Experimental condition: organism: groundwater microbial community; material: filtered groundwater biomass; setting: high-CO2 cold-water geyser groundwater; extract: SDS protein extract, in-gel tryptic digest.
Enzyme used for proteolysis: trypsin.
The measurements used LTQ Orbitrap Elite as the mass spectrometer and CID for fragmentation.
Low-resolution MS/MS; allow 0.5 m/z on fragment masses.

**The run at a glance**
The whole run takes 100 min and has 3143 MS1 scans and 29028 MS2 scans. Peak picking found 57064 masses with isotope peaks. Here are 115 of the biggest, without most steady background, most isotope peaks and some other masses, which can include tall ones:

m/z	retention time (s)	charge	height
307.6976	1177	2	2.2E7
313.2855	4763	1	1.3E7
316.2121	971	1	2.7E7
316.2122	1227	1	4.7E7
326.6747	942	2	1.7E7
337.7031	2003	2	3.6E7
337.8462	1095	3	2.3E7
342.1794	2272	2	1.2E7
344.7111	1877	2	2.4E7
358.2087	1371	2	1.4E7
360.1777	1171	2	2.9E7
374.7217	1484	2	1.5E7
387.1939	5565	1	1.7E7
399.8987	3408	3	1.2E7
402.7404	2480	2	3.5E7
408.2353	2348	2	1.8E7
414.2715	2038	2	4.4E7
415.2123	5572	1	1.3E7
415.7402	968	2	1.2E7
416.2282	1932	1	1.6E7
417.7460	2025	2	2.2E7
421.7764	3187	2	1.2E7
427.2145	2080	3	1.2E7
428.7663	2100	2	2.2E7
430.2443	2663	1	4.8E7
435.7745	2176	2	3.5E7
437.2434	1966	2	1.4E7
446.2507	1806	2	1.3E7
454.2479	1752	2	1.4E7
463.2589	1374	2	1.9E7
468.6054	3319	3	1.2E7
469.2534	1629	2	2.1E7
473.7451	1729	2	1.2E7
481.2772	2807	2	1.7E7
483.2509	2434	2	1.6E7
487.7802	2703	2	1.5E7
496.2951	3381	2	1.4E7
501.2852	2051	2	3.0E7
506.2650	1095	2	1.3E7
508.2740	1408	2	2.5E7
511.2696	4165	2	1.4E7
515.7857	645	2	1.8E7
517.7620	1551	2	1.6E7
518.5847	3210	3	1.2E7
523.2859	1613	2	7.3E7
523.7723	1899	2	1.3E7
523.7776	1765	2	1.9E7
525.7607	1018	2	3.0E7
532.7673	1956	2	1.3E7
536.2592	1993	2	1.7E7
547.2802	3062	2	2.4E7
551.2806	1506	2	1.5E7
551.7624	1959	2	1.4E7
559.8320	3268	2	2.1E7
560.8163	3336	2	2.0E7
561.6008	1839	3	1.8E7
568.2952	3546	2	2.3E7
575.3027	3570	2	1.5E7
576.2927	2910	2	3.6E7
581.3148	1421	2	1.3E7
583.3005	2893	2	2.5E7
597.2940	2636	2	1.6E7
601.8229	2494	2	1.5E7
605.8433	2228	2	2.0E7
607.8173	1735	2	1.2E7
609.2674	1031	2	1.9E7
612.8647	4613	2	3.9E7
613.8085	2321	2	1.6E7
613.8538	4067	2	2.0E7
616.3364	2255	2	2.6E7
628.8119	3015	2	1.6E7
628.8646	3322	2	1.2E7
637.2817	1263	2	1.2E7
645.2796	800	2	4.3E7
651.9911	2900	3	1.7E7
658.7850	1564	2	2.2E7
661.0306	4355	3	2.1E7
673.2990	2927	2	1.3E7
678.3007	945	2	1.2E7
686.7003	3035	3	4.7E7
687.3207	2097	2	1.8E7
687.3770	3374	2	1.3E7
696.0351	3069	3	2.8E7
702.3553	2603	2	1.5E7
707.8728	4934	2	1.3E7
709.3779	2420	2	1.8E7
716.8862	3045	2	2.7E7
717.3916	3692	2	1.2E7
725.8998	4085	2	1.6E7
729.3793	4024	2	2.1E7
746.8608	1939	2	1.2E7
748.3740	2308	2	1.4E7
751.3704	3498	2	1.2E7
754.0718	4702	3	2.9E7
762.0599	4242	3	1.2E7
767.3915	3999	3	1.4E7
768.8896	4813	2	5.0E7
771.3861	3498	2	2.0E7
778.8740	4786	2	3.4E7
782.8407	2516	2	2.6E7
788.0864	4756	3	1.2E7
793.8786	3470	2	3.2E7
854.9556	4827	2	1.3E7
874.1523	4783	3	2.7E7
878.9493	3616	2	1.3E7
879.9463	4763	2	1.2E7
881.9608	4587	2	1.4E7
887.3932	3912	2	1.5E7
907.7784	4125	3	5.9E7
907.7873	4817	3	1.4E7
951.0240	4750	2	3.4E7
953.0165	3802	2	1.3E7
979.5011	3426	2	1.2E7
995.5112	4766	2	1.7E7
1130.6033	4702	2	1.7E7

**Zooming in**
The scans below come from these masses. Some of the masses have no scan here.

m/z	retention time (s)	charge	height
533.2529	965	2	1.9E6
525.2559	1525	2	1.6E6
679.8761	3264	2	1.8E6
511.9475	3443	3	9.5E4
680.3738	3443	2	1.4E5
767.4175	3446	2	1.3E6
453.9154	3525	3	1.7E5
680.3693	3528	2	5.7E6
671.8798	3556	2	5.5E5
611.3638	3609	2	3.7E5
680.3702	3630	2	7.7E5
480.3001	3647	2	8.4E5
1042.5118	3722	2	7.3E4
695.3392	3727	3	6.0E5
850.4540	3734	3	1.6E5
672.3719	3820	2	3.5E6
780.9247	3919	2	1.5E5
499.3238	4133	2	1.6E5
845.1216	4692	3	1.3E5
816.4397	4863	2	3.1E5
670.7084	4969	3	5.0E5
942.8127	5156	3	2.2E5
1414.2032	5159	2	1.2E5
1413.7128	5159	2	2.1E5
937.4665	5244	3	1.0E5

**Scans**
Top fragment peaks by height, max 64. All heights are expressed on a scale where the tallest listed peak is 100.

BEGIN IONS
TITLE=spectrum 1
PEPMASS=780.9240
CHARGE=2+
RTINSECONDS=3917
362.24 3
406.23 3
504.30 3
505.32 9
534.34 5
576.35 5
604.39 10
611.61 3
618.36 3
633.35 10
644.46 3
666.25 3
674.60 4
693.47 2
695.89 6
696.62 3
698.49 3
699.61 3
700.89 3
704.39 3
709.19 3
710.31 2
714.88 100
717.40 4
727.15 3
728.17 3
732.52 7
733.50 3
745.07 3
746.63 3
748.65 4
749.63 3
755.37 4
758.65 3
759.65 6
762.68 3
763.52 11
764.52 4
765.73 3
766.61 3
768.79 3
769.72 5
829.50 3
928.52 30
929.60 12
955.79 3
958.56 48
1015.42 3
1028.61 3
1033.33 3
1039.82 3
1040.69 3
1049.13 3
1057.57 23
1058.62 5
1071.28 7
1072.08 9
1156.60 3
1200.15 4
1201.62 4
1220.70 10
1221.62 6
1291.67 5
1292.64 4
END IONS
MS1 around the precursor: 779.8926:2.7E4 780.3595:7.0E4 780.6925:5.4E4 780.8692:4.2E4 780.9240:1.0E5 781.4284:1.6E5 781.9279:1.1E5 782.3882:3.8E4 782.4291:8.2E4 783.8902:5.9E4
Suggested sequence: AVVAYEPVWAIGTGK - high, 99%
Peak assignments: {"y4": 362.24, "b5": 504.30, "b6": 633.35, "y13^2": 695.89, "b8": 829.50, "y9": 928.52, "y9 isotope": 929.60, "y10": 1057.57, "y11": 1220.70, "y11 isotope": 1221.62, "y12": 1291.67, "y12 isotope": 1292.64}

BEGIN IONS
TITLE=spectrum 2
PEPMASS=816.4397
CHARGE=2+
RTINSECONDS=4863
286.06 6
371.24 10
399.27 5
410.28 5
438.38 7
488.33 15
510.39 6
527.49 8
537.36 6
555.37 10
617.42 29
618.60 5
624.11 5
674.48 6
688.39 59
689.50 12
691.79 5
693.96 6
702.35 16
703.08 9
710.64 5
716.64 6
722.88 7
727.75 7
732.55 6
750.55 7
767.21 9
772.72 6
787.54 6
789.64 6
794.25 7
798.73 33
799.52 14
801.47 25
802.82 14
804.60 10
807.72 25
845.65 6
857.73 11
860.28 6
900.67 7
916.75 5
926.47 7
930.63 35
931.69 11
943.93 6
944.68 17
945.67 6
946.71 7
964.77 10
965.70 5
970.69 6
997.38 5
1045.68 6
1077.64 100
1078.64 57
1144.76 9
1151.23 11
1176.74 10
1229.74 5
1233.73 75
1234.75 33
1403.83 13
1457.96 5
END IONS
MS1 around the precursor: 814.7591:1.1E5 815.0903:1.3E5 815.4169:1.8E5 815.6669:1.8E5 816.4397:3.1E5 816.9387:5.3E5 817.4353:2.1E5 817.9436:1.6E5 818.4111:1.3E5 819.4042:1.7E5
Suggested sequence: VEGIGVFEIAEEALR - high, 99%
Peak assignments: {"a4": 371.24, "b4": 399.27, "b5-18": 438.38, "y4": 488.33, "a6": 527.49, "b6-18": 537.36, "b6": 555.37, "y5": 617.42, "y5 isotope": 618.60, "y6": 688.39, "y6 isotope": 689.50, "b7 or y13^2": 702.35, "y14^2": 767.21, "y7": 801.47, "parent-18^2": 807.72, "y8": 930.63, "y8 isotope": 931.69, "b9": 944.68, "b9 isotope": 945.67, "y9": 1077.64, "y9 isotope": 1078.64, "b11": 1144.76, "y10": 1176.74, "y11": 1233.73, "y11 isotope": 1234.75, "y13": 1403.83, "b14": 1457.96}

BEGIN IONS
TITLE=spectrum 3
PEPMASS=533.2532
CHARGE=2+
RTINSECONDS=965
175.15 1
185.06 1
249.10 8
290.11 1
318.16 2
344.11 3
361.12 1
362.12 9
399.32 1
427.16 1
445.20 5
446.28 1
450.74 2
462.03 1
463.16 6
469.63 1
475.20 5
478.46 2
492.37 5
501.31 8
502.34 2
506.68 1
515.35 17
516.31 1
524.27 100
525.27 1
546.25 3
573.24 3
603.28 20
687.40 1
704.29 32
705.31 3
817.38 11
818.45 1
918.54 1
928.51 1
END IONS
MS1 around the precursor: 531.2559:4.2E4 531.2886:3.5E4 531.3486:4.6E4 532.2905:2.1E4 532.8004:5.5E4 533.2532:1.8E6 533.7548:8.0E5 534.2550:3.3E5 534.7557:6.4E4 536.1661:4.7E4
Suggested sequence: M(+15.99)TLTGANADR - high, 99%
Peak assignments: {"y1": 175.15, "b2": 249.10, "y2": 290.11, "y3": 361.12, "b3": 362.12, "b4-18": 445.20, "b4-18 isotope": 446.28, "b4": 463.16, "y4": 475.20, "a5": 492.37, "parent-18^2": 524.27, "y5": 546.25, "b6-18": 573.24, "y6": 603.28, "y7": 704.29, "b7": 705.31, "y8": 817.38, "y8 isotope": 818.45}

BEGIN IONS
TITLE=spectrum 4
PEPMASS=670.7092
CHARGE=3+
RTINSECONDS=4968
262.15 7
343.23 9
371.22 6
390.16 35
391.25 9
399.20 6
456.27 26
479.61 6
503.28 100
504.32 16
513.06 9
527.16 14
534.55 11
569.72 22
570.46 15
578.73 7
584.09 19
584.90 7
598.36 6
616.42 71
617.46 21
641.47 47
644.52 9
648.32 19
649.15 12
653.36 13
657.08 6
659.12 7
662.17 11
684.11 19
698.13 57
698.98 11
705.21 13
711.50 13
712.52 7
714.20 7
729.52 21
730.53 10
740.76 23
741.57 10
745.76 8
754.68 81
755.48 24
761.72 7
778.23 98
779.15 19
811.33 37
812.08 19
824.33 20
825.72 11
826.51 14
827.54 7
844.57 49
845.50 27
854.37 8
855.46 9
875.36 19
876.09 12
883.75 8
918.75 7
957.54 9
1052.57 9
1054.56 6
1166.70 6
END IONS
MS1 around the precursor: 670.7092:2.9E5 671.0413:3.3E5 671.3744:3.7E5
Suggested sequence: LKDVPWDQALDIILQSR - fairly high, 90%
Peak assignments: {"y2": 262.15, "y3": 390.16, "y3 isotope": 391.25, "b4": 456.27, "y4": 503.28, "y4 isotope": 504.32, "b9^2": 527.16, "y10^2": 578.73, "b10^2": 584.09, "y5-18": 598.36, "y5": 616.42, "y5 isotope": 617.46, "b11^2": 641.47, "b12^2": 698.13, "y6-18": 711.50, "y6": 729.52, "y6 isotope": 730.53, "b13^2": 754.68, "y13^2": 778.23, "b14^2": 811.33, "y7-18": 826.51, "y7": 844.57, "y7 isotope": 845.50, "b7": 854.37, "y15-18^2": 876.09, "b16^2": 918.75, "y8": 957.54, "b10": 1166.70}

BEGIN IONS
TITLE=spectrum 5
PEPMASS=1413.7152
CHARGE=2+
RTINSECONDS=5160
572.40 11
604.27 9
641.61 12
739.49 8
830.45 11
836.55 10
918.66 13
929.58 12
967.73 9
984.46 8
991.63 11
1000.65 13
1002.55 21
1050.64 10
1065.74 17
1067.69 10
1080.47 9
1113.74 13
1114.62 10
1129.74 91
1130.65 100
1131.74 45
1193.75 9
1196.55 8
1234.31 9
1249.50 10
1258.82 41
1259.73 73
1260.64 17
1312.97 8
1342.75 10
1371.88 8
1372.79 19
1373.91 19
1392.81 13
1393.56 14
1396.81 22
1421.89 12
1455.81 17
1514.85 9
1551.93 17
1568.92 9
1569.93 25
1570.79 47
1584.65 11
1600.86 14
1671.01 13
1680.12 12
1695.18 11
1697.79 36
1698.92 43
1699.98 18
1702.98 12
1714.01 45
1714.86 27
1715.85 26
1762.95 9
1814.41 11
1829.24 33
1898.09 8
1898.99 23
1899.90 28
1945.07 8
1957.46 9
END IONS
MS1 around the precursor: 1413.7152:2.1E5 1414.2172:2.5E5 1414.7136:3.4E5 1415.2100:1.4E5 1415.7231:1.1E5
Suggested sequence: DFPEIEVVAINDLLEPDYLAYM(+15.99)LK - fairly high, 90%
Peak assignments: {"y5": 641.61, "b7": 830.45, "b8": 929.58, "b9": 1000.65, "b10": 1113.74, "b10 isotope": 1114.62, "y9": 1129.74, "y21^2": 1234.31, "y10": 1258.82, "b12": 1342.75, "y11": 1371.88, "b13": 1455.81, "b14-17": 1551.93, "b14": 1568.92, "b15-18": 1680.12, "b15": 1697.79, "b15 isotope": 1698.92, "y14": 1714.01, "y14 isotope": 1714.86, "y16": 1898.09}

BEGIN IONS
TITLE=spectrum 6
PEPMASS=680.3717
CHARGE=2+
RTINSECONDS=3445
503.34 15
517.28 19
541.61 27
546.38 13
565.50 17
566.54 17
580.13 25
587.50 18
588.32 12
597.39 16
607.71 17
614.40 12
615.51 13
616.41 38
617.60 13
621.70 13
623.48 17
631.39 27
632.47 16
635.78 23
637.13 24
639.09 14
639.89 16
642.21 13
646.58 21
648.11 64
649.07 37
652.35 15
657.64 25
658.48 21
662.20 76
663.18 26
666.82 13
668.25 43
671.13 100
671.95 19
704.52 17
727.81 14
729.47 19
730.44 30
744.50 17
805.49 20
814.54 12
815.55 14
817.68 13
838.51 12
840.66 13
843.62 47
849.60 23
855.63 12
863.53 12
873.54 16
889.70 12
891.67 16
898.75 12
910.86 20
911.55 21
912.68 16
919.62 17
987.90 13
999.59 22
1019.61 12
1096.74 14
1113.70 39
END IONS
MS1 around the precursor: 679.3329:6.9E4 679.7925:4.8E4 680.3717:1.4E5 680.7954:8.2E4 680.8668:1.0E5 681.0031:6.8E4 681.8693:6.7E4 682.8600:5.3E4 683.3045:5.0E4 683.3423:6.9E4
Suggested sequence: M(+15.99)VNGVNILAN(+0.98)AVK - fairly high, 95%
Peak assignments: {"y5": 503.34, "b5": 517.28, "y6": 616.41, "y6 isotope": 617.60, "b6": 631.39, "parent-18^2": 671.13, "y7": 729.47, "b7": 744.50, "y8": 843.62, "b9-17": 911.55, "y10": 999.59, "y11": 1113.70}

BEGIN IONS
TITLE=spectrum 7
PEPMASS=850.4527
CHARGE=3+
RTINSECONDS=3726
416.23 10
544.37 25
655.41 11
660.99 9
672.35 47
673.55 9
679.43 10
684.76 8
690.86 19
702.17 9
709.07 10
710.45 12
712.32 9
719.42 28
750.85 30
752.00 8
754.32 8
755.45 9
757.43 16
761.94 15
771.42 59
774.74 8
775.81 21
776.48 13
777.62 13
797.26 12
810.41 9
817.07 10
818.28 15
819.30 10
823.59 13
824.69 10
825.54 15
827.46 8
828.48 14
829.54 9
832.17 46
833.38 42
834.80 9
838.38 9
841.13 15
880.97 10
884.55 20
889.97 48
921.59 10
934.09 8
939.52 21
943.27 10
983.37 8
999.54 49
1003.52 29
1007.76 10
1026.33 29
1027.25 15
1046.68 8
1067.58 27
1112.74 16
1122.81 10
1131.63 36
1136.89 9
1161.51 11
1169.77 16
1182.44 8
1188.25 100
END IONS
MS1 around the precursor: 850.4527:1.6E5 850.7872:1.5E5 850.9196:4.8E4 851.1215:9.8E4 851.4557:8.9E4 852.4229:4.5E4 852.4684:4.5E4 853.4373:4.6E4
Suggested sequence: VQVEHPVTEM(+15.99)ITGIDIVQQQIR - high, 99%
Peak assignments: {"y3": 416.23, "y4": 544.37, "y5-17": 655.41, "y5": 672.35, "b12^2": 690.86, "b13^2": 719.42, "y6": 771.42, "y15^2 or b16-18^2": 880.97, "y7": 884.55, "b16^2": 889.97, "b17^2": 939.52, "y8": 999.54, "b18^2": 1003.52, "b19^2": 1067.58, "y9": 1112.74, "b20^2": 1131.63, "y10": 1169.77, "b21^2": 1188.25}

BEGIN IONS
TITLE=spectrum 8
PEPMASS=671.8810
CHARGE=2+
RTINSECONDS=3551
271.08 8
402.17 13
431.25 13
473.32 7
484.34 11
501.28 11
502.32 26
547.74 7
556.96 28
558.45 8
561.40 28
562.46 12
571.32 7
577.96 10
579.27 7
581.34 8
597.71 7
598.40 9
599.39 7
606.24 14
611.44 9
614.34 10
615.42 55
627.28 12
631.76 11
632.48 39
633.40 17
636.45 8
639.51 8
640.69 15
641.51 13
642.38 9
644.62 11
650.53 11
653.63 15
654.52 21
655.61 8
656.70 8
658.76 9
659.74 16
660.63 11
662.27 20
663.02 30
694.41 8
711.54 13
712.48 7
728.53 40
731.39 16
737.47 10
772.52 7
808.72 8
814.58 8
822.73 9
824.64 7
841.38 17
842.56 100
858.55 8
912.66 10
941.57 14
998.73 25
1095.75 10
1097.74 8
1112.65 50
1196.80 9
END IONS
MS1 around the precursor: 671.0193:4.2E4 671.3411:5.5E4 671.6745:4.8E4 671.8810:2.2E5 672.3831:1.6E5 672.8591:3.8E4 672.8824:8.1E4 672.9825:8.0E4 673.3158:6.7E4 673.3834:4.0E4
Suggested sequence: MVNGVNILANAVK - high, 99%
Peak assignments: {"b4": 402.17, "y4": 431.25, "a5": 473.32, "y5-18 or b5-17": 484.34, "b5": 501.28, "y5": 502.32, "y11^2": 556.96, "y6": 615.42, "parent-18^2": 663.02, "y7": 728.53, "b8": 841.38, "y8": 842.56, "b9": 912.66, "y9": 941.57, "y10": 998.73, "b11": 1097.74, "y11": 1112.65, "b12": 1196.80}

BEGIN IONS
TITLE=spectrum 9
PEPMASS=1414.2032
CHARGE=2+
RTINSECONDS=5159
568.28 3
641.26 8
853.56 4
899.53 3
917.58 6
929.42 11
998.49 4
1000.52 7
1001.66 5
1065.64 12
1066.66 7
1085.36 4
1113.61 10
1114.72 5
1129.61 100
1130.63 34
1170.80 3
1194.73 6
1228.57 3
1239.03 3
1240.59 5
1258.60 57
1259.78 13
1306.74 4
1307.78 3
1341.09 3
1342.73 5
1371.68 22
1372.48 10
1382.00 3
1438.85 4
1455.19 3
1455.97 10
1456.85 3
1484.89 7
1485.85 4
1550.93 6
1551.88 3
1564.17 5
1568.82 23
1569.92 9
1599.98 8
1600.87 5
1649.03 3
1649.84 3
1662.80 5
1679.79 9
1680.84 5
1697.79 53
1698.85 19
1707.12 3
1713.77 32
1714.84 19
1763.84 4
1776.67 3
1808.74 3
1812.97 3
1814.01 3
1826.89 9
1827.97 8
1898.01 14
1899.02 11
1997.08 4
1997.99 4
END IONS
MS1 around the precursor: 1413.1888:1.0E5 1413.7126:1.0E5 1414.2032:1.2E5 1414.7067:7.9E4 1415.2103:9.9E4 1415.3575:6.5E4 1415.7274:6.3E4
Suggested sequence: DFPEIEVVAINDLLEPDYLAYM(+15.99)LK as its M+1 isotope - fairly high, 85%
Peak assignments: {"y5": 641.26, "y7-18": 899.53, "y7": 917.58, "b8": 929.42, "b9": 1000.52, "b9 isotope": 1001.66, "b10": 1113.61, "b10 isotope": 1114.72, "y9": 1129.61, "y9 isotope": 1130.63, "y10-18": 1240.59, "y10": 1258.60, "y10 isotope": 1259.78, "b12": 1342.73, "y11": 1371.68, "b13-17": 1438.85, "y12": 1484.89, "y12 isotope": 1485.85, "b14-18": 1550.93, "b14": 1568.82, "b14 isotope": 1569.92, "b15-18": 1679.79, "b15": 1697.79, "b15 isotope": 1698.85, "y14": 1713.77, "y14 isotope": 1714.84, "y15": 1826.89, "y15 isotope": 1827.97, "y16": 1898.01, "y16 isotope": 1899.02, "y17": 1997.08, "y17 isotope": 1997.99}

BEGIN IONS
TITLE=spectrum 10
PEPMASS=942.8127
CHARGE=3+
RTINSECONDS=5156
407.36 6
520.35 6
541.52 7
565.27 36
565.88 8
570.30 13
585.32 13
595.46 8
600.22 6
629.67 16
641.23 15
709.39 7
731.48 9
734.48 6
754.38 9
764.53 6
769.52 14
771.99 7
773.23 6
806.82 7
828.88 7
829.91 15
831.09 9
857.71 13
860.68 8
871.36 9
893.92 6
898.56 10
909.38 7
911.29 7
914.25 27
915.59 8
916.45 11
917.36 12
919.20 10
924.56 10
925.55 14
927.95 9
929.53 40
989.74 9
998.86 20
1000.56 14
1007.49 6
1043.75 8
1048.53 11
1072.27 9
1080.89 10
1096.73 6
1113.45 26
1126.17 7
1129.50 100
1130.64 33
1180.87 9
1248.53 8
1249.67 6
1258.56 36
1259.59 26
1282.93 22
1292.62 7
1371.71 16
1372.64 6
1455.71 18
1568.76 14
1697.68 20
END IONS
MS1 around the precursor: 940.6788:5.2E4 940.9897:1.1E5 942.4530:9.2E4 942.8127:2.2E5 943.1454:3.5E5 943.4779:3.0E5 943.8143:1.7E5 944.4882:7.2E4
Same neutral mass as scan 5, in a different charge state and at about the same time. The peaks in common include that scan's b10, b13, b14, b15, y5, y9, y10 and y11.
Suggested sequence: DFPEIEVVAINDLLEPDYLAYM(+15.99)LK - high, 99%
Peak assignments: {"y3": 407.36, "y9^2": 565.27, "y4": 570.30, "y10^2": 629.67, "y5": 641.23, "b6": 731.48, "y6": 754.38, "y14^2": 857.71, "b8-18": 911.29, "y15^2": 914.25, "y7": 917.36, "b8": 929.53, "y17^2": 998.86, "b9": 1000.56, "y18^2": 1048.53, "b10": 1113.45, "y9": 1129.50, "y9 isotope": 1130.64, "y10": 1258.56, "y10 isotope": 1259.59, "y22^2": 1282.93, "y11": 1371.71, "y11 isotope": 1372.64, "b13": 1455.71, "b14": 1568.76, "b15": 1697.68}

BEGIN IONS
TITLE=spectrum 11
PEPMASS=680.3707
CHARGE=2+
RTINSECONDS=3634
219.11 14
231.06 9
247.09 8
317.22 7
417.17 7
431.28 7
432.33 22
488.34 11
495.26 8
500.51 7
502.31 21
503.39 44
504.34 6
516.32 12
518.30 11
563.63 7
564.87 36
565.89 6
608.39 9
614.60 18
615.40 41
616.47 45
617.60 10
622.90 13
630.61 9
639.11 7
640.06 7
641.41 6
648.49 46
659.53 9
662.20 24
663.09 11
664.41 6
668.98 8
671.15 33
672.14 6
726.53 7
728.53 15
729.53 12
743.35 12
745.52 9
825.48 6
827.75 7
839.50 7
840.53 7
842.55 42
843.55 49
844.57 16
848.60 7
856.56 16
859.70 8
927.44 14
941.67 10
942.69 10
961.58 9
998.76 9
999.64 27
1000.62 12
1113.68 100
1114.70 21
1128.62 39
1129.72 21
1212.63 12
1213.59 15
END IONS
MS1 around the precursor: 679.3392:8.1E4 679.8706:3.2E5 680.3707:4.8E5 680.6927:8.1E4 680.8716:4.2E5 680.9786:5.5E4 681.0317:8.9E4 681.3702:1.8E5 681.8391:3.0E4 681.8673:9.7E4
Compared with scan 8, the neutral mass is about 16.98 Da heavier. The peaks in common include that scan's y4, y5, y6, y7, y8, y9 and y10. Shifted by that mass: that scan's b5 to 518.30, b12 to 1213.59.
Suggested sequence: M(+15.99)VN(+0.98)GVNILANAVK - medium, 80%; else M(+15.99)VNGVNILAN(+0.98)AVK - very low, 10%
Positional isomers that this scan does not fully resolve.
Peak assignments, assuming the first: {"a2": 219.11, "b2": 247.09, "y3": 317.22, "y4": 431.28, "y5": 502.31, "b5": 518.30, "y6": 615.40, "parent-18^2": 671.15, "y7": 728.53, "b7": 745.52, "y8-17": 825.48, "y8": 842.55, "y9": 941.67, "y10": 998.76, "y11": 1113.68, "y11 isotope": 1114.70, "y12": 1212.63, "b12": 1213.59}

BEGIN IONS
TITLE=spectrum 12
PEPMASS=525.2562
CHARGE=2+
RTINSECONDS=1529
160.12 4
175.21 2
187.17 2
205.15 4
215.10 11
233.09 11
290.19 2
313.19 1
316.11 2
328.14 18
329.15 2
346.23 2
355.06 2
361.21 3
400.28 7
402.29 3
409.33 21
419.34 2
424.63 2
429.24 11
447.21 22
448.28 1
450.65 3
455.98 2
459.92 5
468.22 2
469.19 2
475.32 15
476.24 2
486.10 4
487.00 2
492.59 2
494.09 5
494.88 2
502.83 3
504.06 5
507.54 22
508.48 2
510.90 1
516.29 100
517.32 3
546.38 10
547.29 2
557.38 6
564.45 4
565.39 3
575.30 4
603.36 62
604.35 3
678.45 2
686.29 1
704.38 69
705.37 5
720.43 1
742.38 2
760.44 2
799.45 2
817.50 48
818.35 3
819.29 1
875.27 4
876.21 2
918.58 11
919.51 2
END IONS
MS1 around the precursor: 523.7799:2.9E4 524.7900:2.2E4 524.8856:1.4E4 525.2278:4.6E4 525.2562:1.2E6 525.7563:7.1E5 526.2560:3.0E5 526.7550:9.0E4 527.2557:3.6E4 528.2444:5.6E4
Relative to scan 3, the neutral mass is about 15.99 Da lighter. Shared peaks include that scan's y1, y2, y3, y4, y5, y6, y7 and y8. Moved by the same mass: scan 3's b2 to 233.09, b3 to 346.23, b4 to 447.21.
Suggested sequence: MTLTGANADR - high, 99%
Peak assignments: {"y1": 175.21, "a2": 205.15, "b2-18": 215.10, "b2": 233.09, "y2": 290.19, "b3-18": 328.14, "b3": 346.23, "y3": 361.21, "y8^2": 409.33, "b4-18": 429.24, "b4": 447.21, "b4 isotope": 448.28, "y9^2": 459.92, "y4": 475.32, "y4 isotope": 476.24, "parent-18^2": 516.29, "y5": 546.38, "y5 isotope": 547.29, "b6-18": 557.38, "b6": 575.30, "y6": 603.36, "y6 isotope": 604.35, "y7": 704.38, "y7 isotope": 705.37, "b8": 760.44, "y8": 817.50, "y8 isotope": 818.35, "b9": 875.27, "b9 isotope": 876.21, "y9": 918.58, "y9 isotope": 919.51}

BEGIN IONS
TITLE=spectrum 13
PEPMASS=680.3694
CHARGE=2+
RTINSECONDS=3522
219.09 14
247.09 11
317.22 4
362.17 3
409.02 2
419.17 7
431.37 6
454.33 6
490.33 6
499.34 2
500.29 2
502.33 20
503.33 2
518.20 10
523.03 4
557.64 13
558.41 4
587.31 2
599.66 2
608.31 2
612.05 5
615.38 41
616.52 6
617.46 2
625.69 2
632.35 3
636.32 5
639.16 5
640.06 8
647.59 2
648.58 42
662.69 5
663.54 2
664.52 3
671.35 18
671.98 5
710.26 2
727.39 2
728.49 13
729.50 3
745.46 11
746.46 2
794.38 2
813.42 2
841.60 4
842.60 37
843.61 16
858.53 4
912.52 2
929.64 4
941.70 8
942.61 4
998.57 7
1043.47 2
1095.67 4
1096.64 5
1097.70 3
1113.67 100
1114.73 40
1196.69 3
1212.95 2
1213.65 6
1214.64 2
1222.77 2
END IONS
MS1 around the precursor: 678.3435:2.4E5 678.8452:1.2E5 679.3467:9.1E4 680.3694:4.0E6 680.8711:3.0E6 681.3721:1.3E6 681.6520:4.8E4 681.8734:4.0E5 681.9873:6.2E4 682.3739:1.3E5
Relative to scan 8, this peptide measures about 16.98 Da heavier. The peaks in common include that scan's y4, y5, y6, y7, y8, y9 and y10. Moved by the same mass: that scan's b4 to 419.17, b5 to 518.20, b8 to 858.53, b9 to 929.64, b12 to 1213.65.
Suggested sequence: M(+15.99)VN(+0.98)GVNILANAVK - high, 99%
Peak assignments: {"a2": 219.09, "b2": 247.09, "y3": 317.22, "b3": 362.17, "b4": 419.17, "y4": 431.37, "a5": 490.33, "b5-18": 500.29, "y5": 502.33, "y5 isotope": 503.33, "b5": 518.20, "y11^2": 557.64, "y6": 615.38, "y6 isotope": 616.52, "b6": 632.35, "parent-18^2": 671.35, "b7-18": 727.39, "y7": 728.49, "y7 isotope": 729.50, "b7": 745.46, "b7 isotope": 746.46, "y8": 842.60, "y8 isotope": 843.61, "b8": 858.53, "b9-17": 912.52, "b9": 929.64, "y9": 941.70, "y9 isotope": 942.61, "y10": 998.57, "b10": 1043.47, "y11-18": 1095.67, "y11": 1113.67, "y11 isotope": 1114.73, "b12-17": 1196.69, "b12": 1213.65, "b12 isotope": 1214.64}

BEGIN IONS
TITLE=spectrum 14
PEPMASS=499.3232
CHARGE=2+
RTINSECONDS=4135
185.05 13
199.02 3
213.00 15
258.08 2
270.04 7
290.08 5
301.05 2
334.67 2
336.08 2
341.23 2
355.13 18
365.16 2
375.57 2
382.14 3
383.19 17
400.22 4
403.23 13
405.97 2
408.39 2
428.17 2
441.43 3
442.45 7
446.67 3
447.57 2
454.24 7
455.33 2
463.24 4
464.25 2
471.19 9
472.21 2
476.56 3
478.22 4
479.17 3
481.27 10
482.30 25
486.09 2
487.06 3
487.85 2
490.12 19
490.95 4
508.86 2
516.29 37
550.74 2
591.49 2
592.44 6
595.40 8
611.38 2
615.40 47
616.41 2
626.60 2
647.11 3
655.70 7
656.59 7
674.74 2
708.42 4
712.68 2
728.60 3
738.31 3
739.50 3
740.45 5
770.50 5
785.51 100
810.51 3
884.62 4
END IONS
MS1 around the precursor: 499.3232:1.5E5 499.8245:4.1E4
Suggested sequence: LVGLVLLDR - high, 99%
Peak assignments: {"a2": 185.05, "b2": 213.00, "y2": 290.08, "b4": 383.19, "y3": 403.23, "b5": 482.30, "parent-18^2": 490.12, "y4": 516.29, "b6": 595.40, "y5": 615.40, "y5 isotope": 616.41, "b7": 708.42, "y7": 785.51, "y8": 884.62}

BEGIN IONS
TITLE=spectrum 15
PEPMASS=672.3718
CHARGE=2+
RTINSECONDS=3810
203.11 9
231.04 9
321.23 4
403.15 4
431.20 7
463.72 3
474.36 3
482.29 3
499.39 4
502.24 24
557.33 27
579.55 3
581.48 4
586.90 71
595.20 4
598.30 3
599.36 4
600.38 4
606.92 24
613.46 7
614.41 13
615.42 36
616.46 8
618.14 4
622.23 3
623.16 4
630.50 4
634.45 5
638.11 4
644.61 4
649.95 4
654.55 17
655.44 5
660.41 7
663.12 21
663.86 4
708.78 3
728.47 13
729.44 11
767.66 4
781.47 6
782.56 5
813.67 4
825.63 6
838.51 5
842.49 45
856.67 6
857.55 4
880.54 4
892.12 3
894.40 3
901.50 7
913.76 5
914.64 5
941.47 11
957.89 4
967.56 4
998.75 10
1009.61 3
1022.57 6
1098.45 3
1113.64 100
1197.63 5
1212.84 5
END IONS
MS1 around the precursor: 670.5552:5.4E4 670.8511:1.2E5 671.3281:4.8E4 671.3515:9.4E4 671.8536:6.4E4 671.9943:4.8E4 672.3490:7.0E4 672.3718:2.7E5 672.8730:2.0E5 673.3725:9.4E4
Compared with scan 8, the neutral mass is about 0.98 Da heavier. The peaks in common include that scan's y4, y6, y7, y8, y9, y10 and y11^2.
Suggested sequence: MVN(+0.98)GVNILANAVK - high, 99%
Peak assignments: {"a2": 203.11, "b2": 231.04, "b4": 403.15, "y4": 431.20, "a5": 474.36, "b5 or y5": 502.24, "y11^2": 557.33, "y12^2": 606.92, "y6": 615.42, "y6 isotope": 616.46, "parent-18^2": 663.12, "y7": 728.47, "y8": 842.49, "y9": 941.47, "y10": 998.75, "b10-18": 1009.61, "b11": 1098.45, "y11": 1113.64, "b12": 1197.63, "y12": 1212.84}

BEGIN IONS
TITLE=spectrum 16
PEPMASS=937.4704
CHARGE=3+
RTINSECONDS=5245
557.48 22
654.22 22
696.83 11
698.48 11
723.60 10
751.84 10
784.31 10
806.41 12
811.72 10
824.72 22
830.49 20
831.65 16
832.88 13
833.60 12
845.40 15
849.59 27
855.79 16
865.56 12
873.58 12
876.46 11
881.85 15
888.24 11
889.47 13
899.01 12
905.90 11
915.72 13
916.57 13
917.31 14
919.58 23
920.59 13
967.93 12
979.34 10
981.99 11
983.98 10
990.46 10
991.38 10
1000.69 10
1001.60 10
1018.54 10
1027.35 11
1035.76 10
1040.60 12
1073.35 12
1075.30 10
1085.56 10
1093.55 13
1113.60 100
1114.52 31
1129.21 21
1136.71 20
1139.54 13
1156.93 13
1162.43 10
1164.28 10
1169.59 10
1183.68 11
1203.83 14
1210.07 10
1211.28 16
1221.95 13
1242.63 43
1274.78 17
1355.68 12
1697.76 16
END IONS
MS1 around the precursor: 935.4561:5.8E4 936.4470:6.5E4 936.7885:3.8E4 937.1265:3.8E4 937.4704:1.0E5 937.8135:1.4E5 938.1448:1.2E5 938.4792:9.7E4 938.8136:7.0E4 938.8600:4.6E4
Relative to scan 5, the neutral mass is about 16.03 Da lighter. Shared peaks include that scan's b7 and b9. Moved by the same mass: that scan's y10 to 1242.63, y11 to 1355.68.
Suggested sequence: DFPEIEVVAINDLLEPDYLAYMLK - fairly high, 90%
Peak assignments: {"y9^2 or b10^2": 557.48, "b7": 830.49, "y14^2 or b15^2": 849.59, "y15^2": 905.90, "b9": 1000.69, "y18^2": 1040.60, "b19^2": 1093.55, "y9 or b10": 1113.60, "b20^2": 1129.21, "y10": 1242.63, "y22^2": 1274.78, "y11": 1355.68, "y14 or b15": 1697.76}

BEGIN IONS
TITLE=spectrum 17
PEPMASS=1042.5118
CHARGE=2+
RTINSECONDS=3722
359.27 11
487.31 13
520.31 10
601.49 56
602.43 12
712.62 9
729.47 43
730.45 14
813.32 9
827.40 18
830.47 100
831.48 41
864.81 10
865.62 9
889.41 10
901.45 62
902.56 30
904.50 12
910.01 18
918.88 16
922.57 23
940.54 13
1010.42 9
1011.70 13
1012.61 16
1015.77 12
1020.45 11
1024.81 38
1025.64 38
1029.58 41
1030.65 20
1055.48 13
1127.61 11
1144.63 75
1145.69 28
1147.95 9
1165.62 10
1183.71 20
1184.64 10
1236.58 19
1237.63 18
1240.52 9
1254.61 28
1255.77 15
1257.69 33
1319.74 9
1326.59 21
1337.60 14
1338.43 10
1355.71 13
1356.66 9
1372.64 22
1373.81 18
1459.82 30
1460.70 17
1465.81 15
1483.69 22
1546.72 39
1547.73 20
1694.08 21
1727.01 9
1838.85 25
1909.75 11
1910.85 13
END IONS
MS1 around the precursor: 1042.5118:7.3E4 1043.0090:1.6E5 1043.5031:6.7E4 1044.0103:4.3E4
Suggested sequence: TFAAFSSDLDQATQNQLAR - fairly high, 90%
Peak assignments: {"y3": 359.27, "y4": 487.31, "b5-18": 520.31, "y5": 601.49, "y5 isotope": 602.43, "y6": 729.47, "y6 isotope": 730.45, "b8": 827.40, "y7": 830.47, "y7 isotope": 831.48, "y8": 901.45, "y8 isotope": 902.56, "b9": 940.54, "y9-17": 1012.61, "y9": 1029.58, "y9 isotope": 1030.65, "b10": 1055.48, "y10-17": 1127.61, "y10": 1144.63, "y10 isotope": 1145.69, "b11-18": 1165.62, "b12-18": 1236.58, "b12-18 isotope": 1237.63, "b12": 1254.61, "b12 isotope": 1255.77, "y11": 1257.69, "b13-18": 1337.60, "b13-18 isotope": 1338.43, "b13 or y12-17": 1355.71, "y12": 1372.64, "y12 isotope": 1373.81, "y13": 1459.82, "y13 isotope": 1460.70, "b14": 1483.69, "y14": 1546.72, "y14 isotope": 1547.73, "b17": 1838.85}

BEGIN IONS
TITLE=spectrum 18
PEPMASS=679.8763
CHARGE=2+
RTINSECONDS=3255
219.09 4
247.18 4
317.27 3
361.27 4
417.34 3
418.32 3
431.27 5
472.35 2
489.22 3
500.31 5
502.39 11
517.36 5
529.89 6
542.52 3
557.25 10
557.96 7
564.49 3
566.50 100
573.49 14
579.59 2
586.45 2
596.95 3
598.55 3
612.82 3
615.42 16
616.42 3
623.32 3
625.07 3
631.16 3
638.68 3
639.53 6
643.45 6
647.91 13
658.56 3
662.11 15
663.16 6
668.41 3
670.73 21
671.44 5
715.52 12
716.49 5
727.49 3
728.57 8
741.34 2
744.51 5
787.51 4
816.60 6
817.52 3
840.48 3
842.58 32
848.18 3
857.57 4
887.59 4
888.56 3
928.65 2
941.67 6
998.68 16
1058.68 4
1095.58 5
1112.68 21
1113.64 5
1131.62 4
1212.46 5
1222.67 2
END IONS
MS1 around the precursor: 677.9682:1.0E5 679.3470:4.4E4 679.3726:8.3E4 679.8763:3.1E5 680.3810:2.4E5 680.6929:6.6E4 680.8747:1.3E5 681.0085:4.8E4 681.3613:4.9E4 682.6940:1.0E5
Against scan 13, the neutral mass is about 0.99 Da lighter. The peaks in common include that scan's y4, y5, y6, y7, y8, y9, y10 and y11^2.
Suggested sequence: M(+15.99)VNGVNILANAVK - high, 99%
Peak assignments: {"a2": 219.09, "b2": 247.18, "y3": 317.27, "b3": 361.27, "b4": 418.32, "y4": 431.27, "a5": 489.22, "b5-17": 500.31, "y5": 502.39, "b5": 517.36, "y11^2": 557.25, "y6": 615.42, "y6 isotope": 616.42, "parent-18^2": 670.73, "b7-17": 727.49, "y7": 728.57, "b7": 744.51, "b8-17": 840.48, "y8": 842.58, "b8": 857.57, "b9": 928.65, "y9": 941.67, "y10": 998.68, "y11": 1112.68, "b11": 1113.64}

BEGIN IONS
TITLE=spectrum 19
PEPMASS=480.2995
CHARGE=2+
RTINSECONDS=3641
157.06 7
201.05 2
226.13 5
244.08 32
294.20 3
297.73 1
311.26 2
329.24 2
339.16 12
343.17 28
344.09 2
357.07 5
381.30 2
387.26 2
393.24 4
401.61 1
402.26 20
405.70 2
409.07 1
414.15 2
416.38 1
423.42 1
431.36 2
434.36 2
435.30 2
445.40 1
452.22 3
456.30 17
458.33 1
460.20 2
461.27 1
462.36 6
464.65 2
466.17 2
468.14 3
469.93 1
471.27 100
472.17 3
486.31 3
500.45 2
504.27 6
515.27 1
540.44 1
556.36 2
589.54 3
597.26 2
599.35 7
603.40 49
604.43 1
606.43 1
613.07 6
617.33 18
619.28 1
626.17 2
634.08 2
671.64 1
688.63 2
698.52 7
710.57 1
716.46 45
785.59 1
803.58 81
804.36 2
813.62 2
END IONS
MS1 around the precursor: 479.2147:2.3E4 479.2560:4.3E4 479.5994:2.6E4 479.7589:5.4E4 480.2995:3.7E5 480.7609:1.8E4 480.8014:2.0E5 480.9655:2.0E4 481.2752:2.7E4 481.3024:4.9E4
Suggested sequence: GVSLFIVPK - high, 99%
Peak assignments: {"b2": 157.06, "b3 or y2": 244.08, "a4": 329.24, "b4-18": 339.16, "y3": 343.17, "b4": 357.07, "y7^2": 402.26, "y4": 456.30, "parent-18^2": 471.27, "b5-18": 486.31, "b5": 504.27, "b6-18": 599.35, "y5": 603.40, "y5 isotope": 604.43, "b6": 617.33, "y6": 716.46, "y7": 803.58}

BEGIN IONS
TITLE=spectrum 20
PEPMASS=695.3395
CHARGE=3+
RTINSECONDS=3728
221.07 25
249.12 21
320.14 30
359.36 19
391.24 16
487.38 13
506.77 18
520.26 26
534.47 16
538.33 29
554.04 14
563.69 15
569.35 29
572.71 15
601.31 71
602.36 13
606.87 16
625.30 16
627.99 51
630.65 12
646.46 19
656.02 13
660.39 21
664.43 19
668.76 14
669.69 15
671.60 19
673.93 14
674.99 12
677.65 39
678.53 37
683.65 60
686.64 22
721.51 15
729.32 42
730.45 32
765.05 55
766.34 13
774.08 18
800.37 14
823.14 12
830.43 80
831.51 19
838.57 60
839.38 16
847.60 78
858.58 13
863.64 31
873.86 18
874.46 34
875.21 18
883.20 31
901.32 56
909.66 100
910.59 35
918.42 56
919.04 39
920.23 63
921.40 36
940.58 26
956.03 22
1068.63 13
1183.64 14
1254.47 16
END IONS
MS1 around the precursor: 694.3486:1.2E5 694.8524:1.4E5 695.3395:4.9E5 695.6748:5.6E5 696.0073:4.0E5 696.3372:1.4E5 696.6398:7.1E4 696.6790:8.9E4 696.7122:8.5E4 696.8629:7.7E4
Same neutral mass as scan 17, in a different charge state and at about the same time. Shared peaks include scan 17's b9, b12, y3, y4, y5, y6, y7 and y8.
Suggested sequence: TFAAFSSDLDQATQNQLAR - high, 99%
Peak assignments: {"a2": 221.07, "b2": 249.12, "b3": 320.14, "y3": 359.36, "b4": 391.24, "y4": 487.38, "b5-18": 520.26, "b5": 538.33, "y10^2": 572.71, "y5": 601.31, "y5 isotope": 602.36, "b6": 625.30, "b12^2": 627.99, "y12^2": 686.64, "y13-18^2": 721.51, "y6": 729.32, "y14^2": 774.08, "y7": 830.43, "y7 isotope": 831.51, "y15^2": 847.60, "b16^2": 863.64, "y16^2": 883.20, "y8": 901.32, "y17^2": 918.42, "b17^2": 920.23, "b9": 940.58, "b11": 1183.64, "b12": 1254.47}

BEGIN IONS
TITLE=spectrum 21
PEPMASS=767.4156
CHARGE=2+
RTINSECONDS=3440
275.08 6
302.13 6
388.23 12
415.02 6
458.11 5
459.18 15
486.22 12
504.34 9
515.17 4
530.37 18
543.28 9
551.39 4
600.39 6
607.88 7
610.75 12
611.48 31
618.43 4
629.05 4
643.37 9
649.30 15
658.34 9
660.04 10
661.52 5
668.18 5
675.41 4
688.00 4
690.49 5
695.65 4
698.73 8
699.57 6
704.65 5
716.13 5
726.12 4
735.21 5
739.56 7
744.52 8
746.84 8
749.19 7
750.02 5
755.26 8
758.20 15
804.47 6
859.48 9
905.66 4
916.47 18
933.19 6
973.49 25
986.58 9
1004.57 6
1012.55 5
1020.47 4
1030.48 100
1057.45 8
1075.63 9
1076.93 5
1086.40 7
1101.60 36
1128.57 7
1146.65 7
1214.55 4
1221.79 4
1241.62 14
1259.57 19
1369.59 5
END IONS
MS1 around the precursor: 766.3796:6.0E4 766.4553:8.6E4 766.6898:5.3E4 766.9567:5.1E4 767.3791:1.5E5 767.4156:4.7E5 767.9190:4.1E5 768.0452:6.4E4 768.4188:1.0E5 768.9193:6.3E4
Suggested sequence: AFTLAGGGDTIAAIQK - high, 99%
Peak assignments: {"y2": 275.08, "b3-18": 302.13, "y3": 388.23, "y4": 459.18, "b5-18": 486.22, "b5": 504.34, "y5": 530.37, "b6-18": 543.28, "y12^2": 551.39, "b7-18": 600.39, "y13^2": 607.88, "b7": 618.43, "y6": 643.37, "y14-18^2": 649.30, "y14^2": 658.34, "b8": 675.41, "y7": 744.52, "parent-18^2": 758.20, "y8": 859.48, "y9": 916.47, "y10": 973.49, "b11-18": 986.58, "b11": 1004.57, "y11-18": 1012.55, "y11": 1030.48, "b12-18": 1057.45, "b12": 1075.63, "y12": 1101.60, "b13-18": 1128.57, "b13": 1146.65, "y13": 1214.55, "b14-18": 1241.62, "b14": 1259.57, "b15-18": 1369.59}

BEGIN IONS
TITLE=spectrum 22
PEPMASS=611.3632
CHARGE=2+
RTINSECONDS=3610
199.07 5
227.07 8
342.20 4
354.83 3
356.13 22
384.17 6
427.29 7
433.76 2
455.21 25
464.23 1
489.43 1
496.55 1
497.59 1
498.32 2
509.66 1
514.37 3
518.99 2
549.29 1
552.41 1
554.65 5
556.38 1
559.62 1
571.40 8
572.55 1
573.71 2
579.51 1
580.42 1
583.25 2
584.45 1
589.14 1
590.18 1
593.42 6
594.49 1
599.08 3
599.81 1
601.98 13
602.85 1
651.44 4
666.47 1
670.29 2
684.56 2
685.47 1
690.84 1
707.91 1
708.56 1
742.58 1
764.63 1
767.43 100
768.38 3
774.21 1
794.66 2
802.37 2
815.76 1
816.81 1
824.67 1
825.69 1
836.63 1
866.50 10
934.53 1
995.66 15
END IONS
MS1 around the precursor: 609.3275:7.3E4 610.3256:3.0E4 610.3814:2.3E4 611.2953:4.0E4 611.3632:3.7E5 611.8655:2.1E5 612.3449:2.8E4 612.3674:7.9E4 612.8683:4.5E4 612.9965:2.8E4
Suggested sequence: ILEVPVGPELR - high, 99%
Peak assignments: {"a2": 199.07, "b2": 227.07, "b3": 356.13, "y7^2": 384.17, "a4": 427.29, "y8^2": 433.76, "b4": 455.21, "y4": 514.37, "y5": 571.40, "y5 isotope": 572.55, "parent-18^2": 601.98, "b6": 651.44, "y7": 767.43, "y7 isotope": 768.38, "y8": 866.50, "y9": 995.66}

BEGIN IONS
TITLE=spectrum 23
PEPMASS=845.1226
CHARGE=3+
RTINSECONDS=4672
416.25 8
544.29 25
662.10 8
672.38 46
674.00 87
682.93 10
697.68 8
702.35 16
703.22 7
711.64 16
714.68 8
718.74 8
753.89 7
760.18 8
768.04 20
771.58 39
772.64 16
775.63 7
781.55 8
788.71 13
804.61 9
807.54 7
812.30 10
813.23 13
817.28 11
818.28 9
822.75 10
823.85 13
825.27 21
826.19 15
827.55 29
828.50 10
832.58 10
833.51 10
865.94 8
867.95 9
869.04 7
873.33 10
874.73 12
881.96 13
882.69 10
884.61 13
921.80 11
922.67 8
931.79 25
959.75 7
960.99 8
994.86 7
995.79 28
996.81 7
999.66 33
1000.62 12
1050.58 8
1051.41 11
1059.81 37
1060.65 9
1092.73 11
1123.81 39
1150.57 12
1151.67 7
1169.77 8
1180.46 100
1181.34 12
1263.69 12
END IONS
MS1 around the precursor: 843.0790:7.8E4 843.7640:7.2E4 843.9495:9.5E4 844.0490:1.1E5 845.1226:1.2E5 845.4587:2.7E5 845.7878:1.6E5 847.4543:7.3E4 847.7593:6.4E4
Compared with scan 7, the neutral mass is about 15.99 Da lighter. The peaks in common include that scan's y3, y4, y5, y6, y7, y8 and y10. Moved by the same mass, divided by the ion's charge: that scan's b12^2 to 682.93, b13^2 to 711.64, b16^2 to 881.96, b17^2 to 931.79, b18^2 to 995.79.
Suggested sequence: VQVEHPVTEMITGIDIVQQQIR - high, 99%
Peak assignments: {"y3": 416.25, "y4": 544.29, "y5": 672.38, "b12-18^2": 674.00, "b12^2": 682.93, "b13^2": 711.64, "b14^2": 768.04, "y6": 771.58, "y6 isotope": 772.64, "y21^3": 812.30, "y14^2": 822.75, "b16^2": 881.96, "y7": 884.61, "b17^2": 931.79, "b18^2": 995.79, "y8": 999.66, "y8 isotope": 1000.62, "b19^2": 1059.81, "b20^2": 1123.81, "b10": 1150.57, "y10": 1169.77, "b21^2": 1180.46, "b11": 1263.69}

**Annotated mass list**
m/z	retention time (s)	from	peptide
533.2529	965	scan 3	M(+15.99)TLTGANADR
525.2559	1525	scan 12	MTLTGANADR
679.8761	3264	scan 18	M(+15.99)VNGVNILANAVK
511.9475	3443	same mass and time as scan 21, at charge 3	AFTLAGGGDTIAAIQK
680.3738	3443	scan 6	M(+15.99)VNGVNILAN(+0.98)AVK
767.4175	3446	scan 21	AFTLAGGGDTIAAIQK
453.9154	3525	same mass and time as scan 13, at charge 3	M(+15.99)VN(+0.98)GVNILANAVK
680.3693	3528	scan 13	M(+15.99)VN(+0.98)GVNILANAVK
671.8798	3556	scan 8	MVNGVNILANAVK
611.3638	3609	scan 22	ILEVPVGPELR
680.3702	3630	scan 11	M(+15.99)VN(+0.98)GVNILANAVK (site uncertain)
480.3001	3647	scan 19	GVSLFIVPK
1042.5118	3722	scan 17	TFAAFSSDLDQATQNQLAR
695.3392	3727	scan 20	TFAAFSSDLDQATQNQLAR
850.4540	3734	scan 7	VQVEHPVTEM(+15.99)ITGIDIVQQQIR
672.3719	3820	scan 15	MVN(+0.98)GVNILANAVK
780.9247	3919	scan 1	AVVAYEPVWAIGTGK
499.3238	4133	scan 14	LVGLVLLDR
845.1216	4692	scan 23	VQVEHPVTEMITGIDIVQQQIR
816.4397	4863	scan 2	VEGIGVFEIAEEALR
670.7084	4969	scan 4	LKDVPWDQALDIILQSR
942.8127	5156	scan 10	DFPEIEVVAINDLLEPDYLAYM(+15.99)LK
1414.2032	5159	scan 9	DFPEIEVVAINDLLEPDYLAYM(+15.99)LK as its M+1 isotope
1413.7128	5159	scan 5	DFPEIEVVAINDLLEPDYLAYM(+15.99)LK
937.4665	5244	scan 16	DFPEIEVVAINDLLEPDYLAYMLK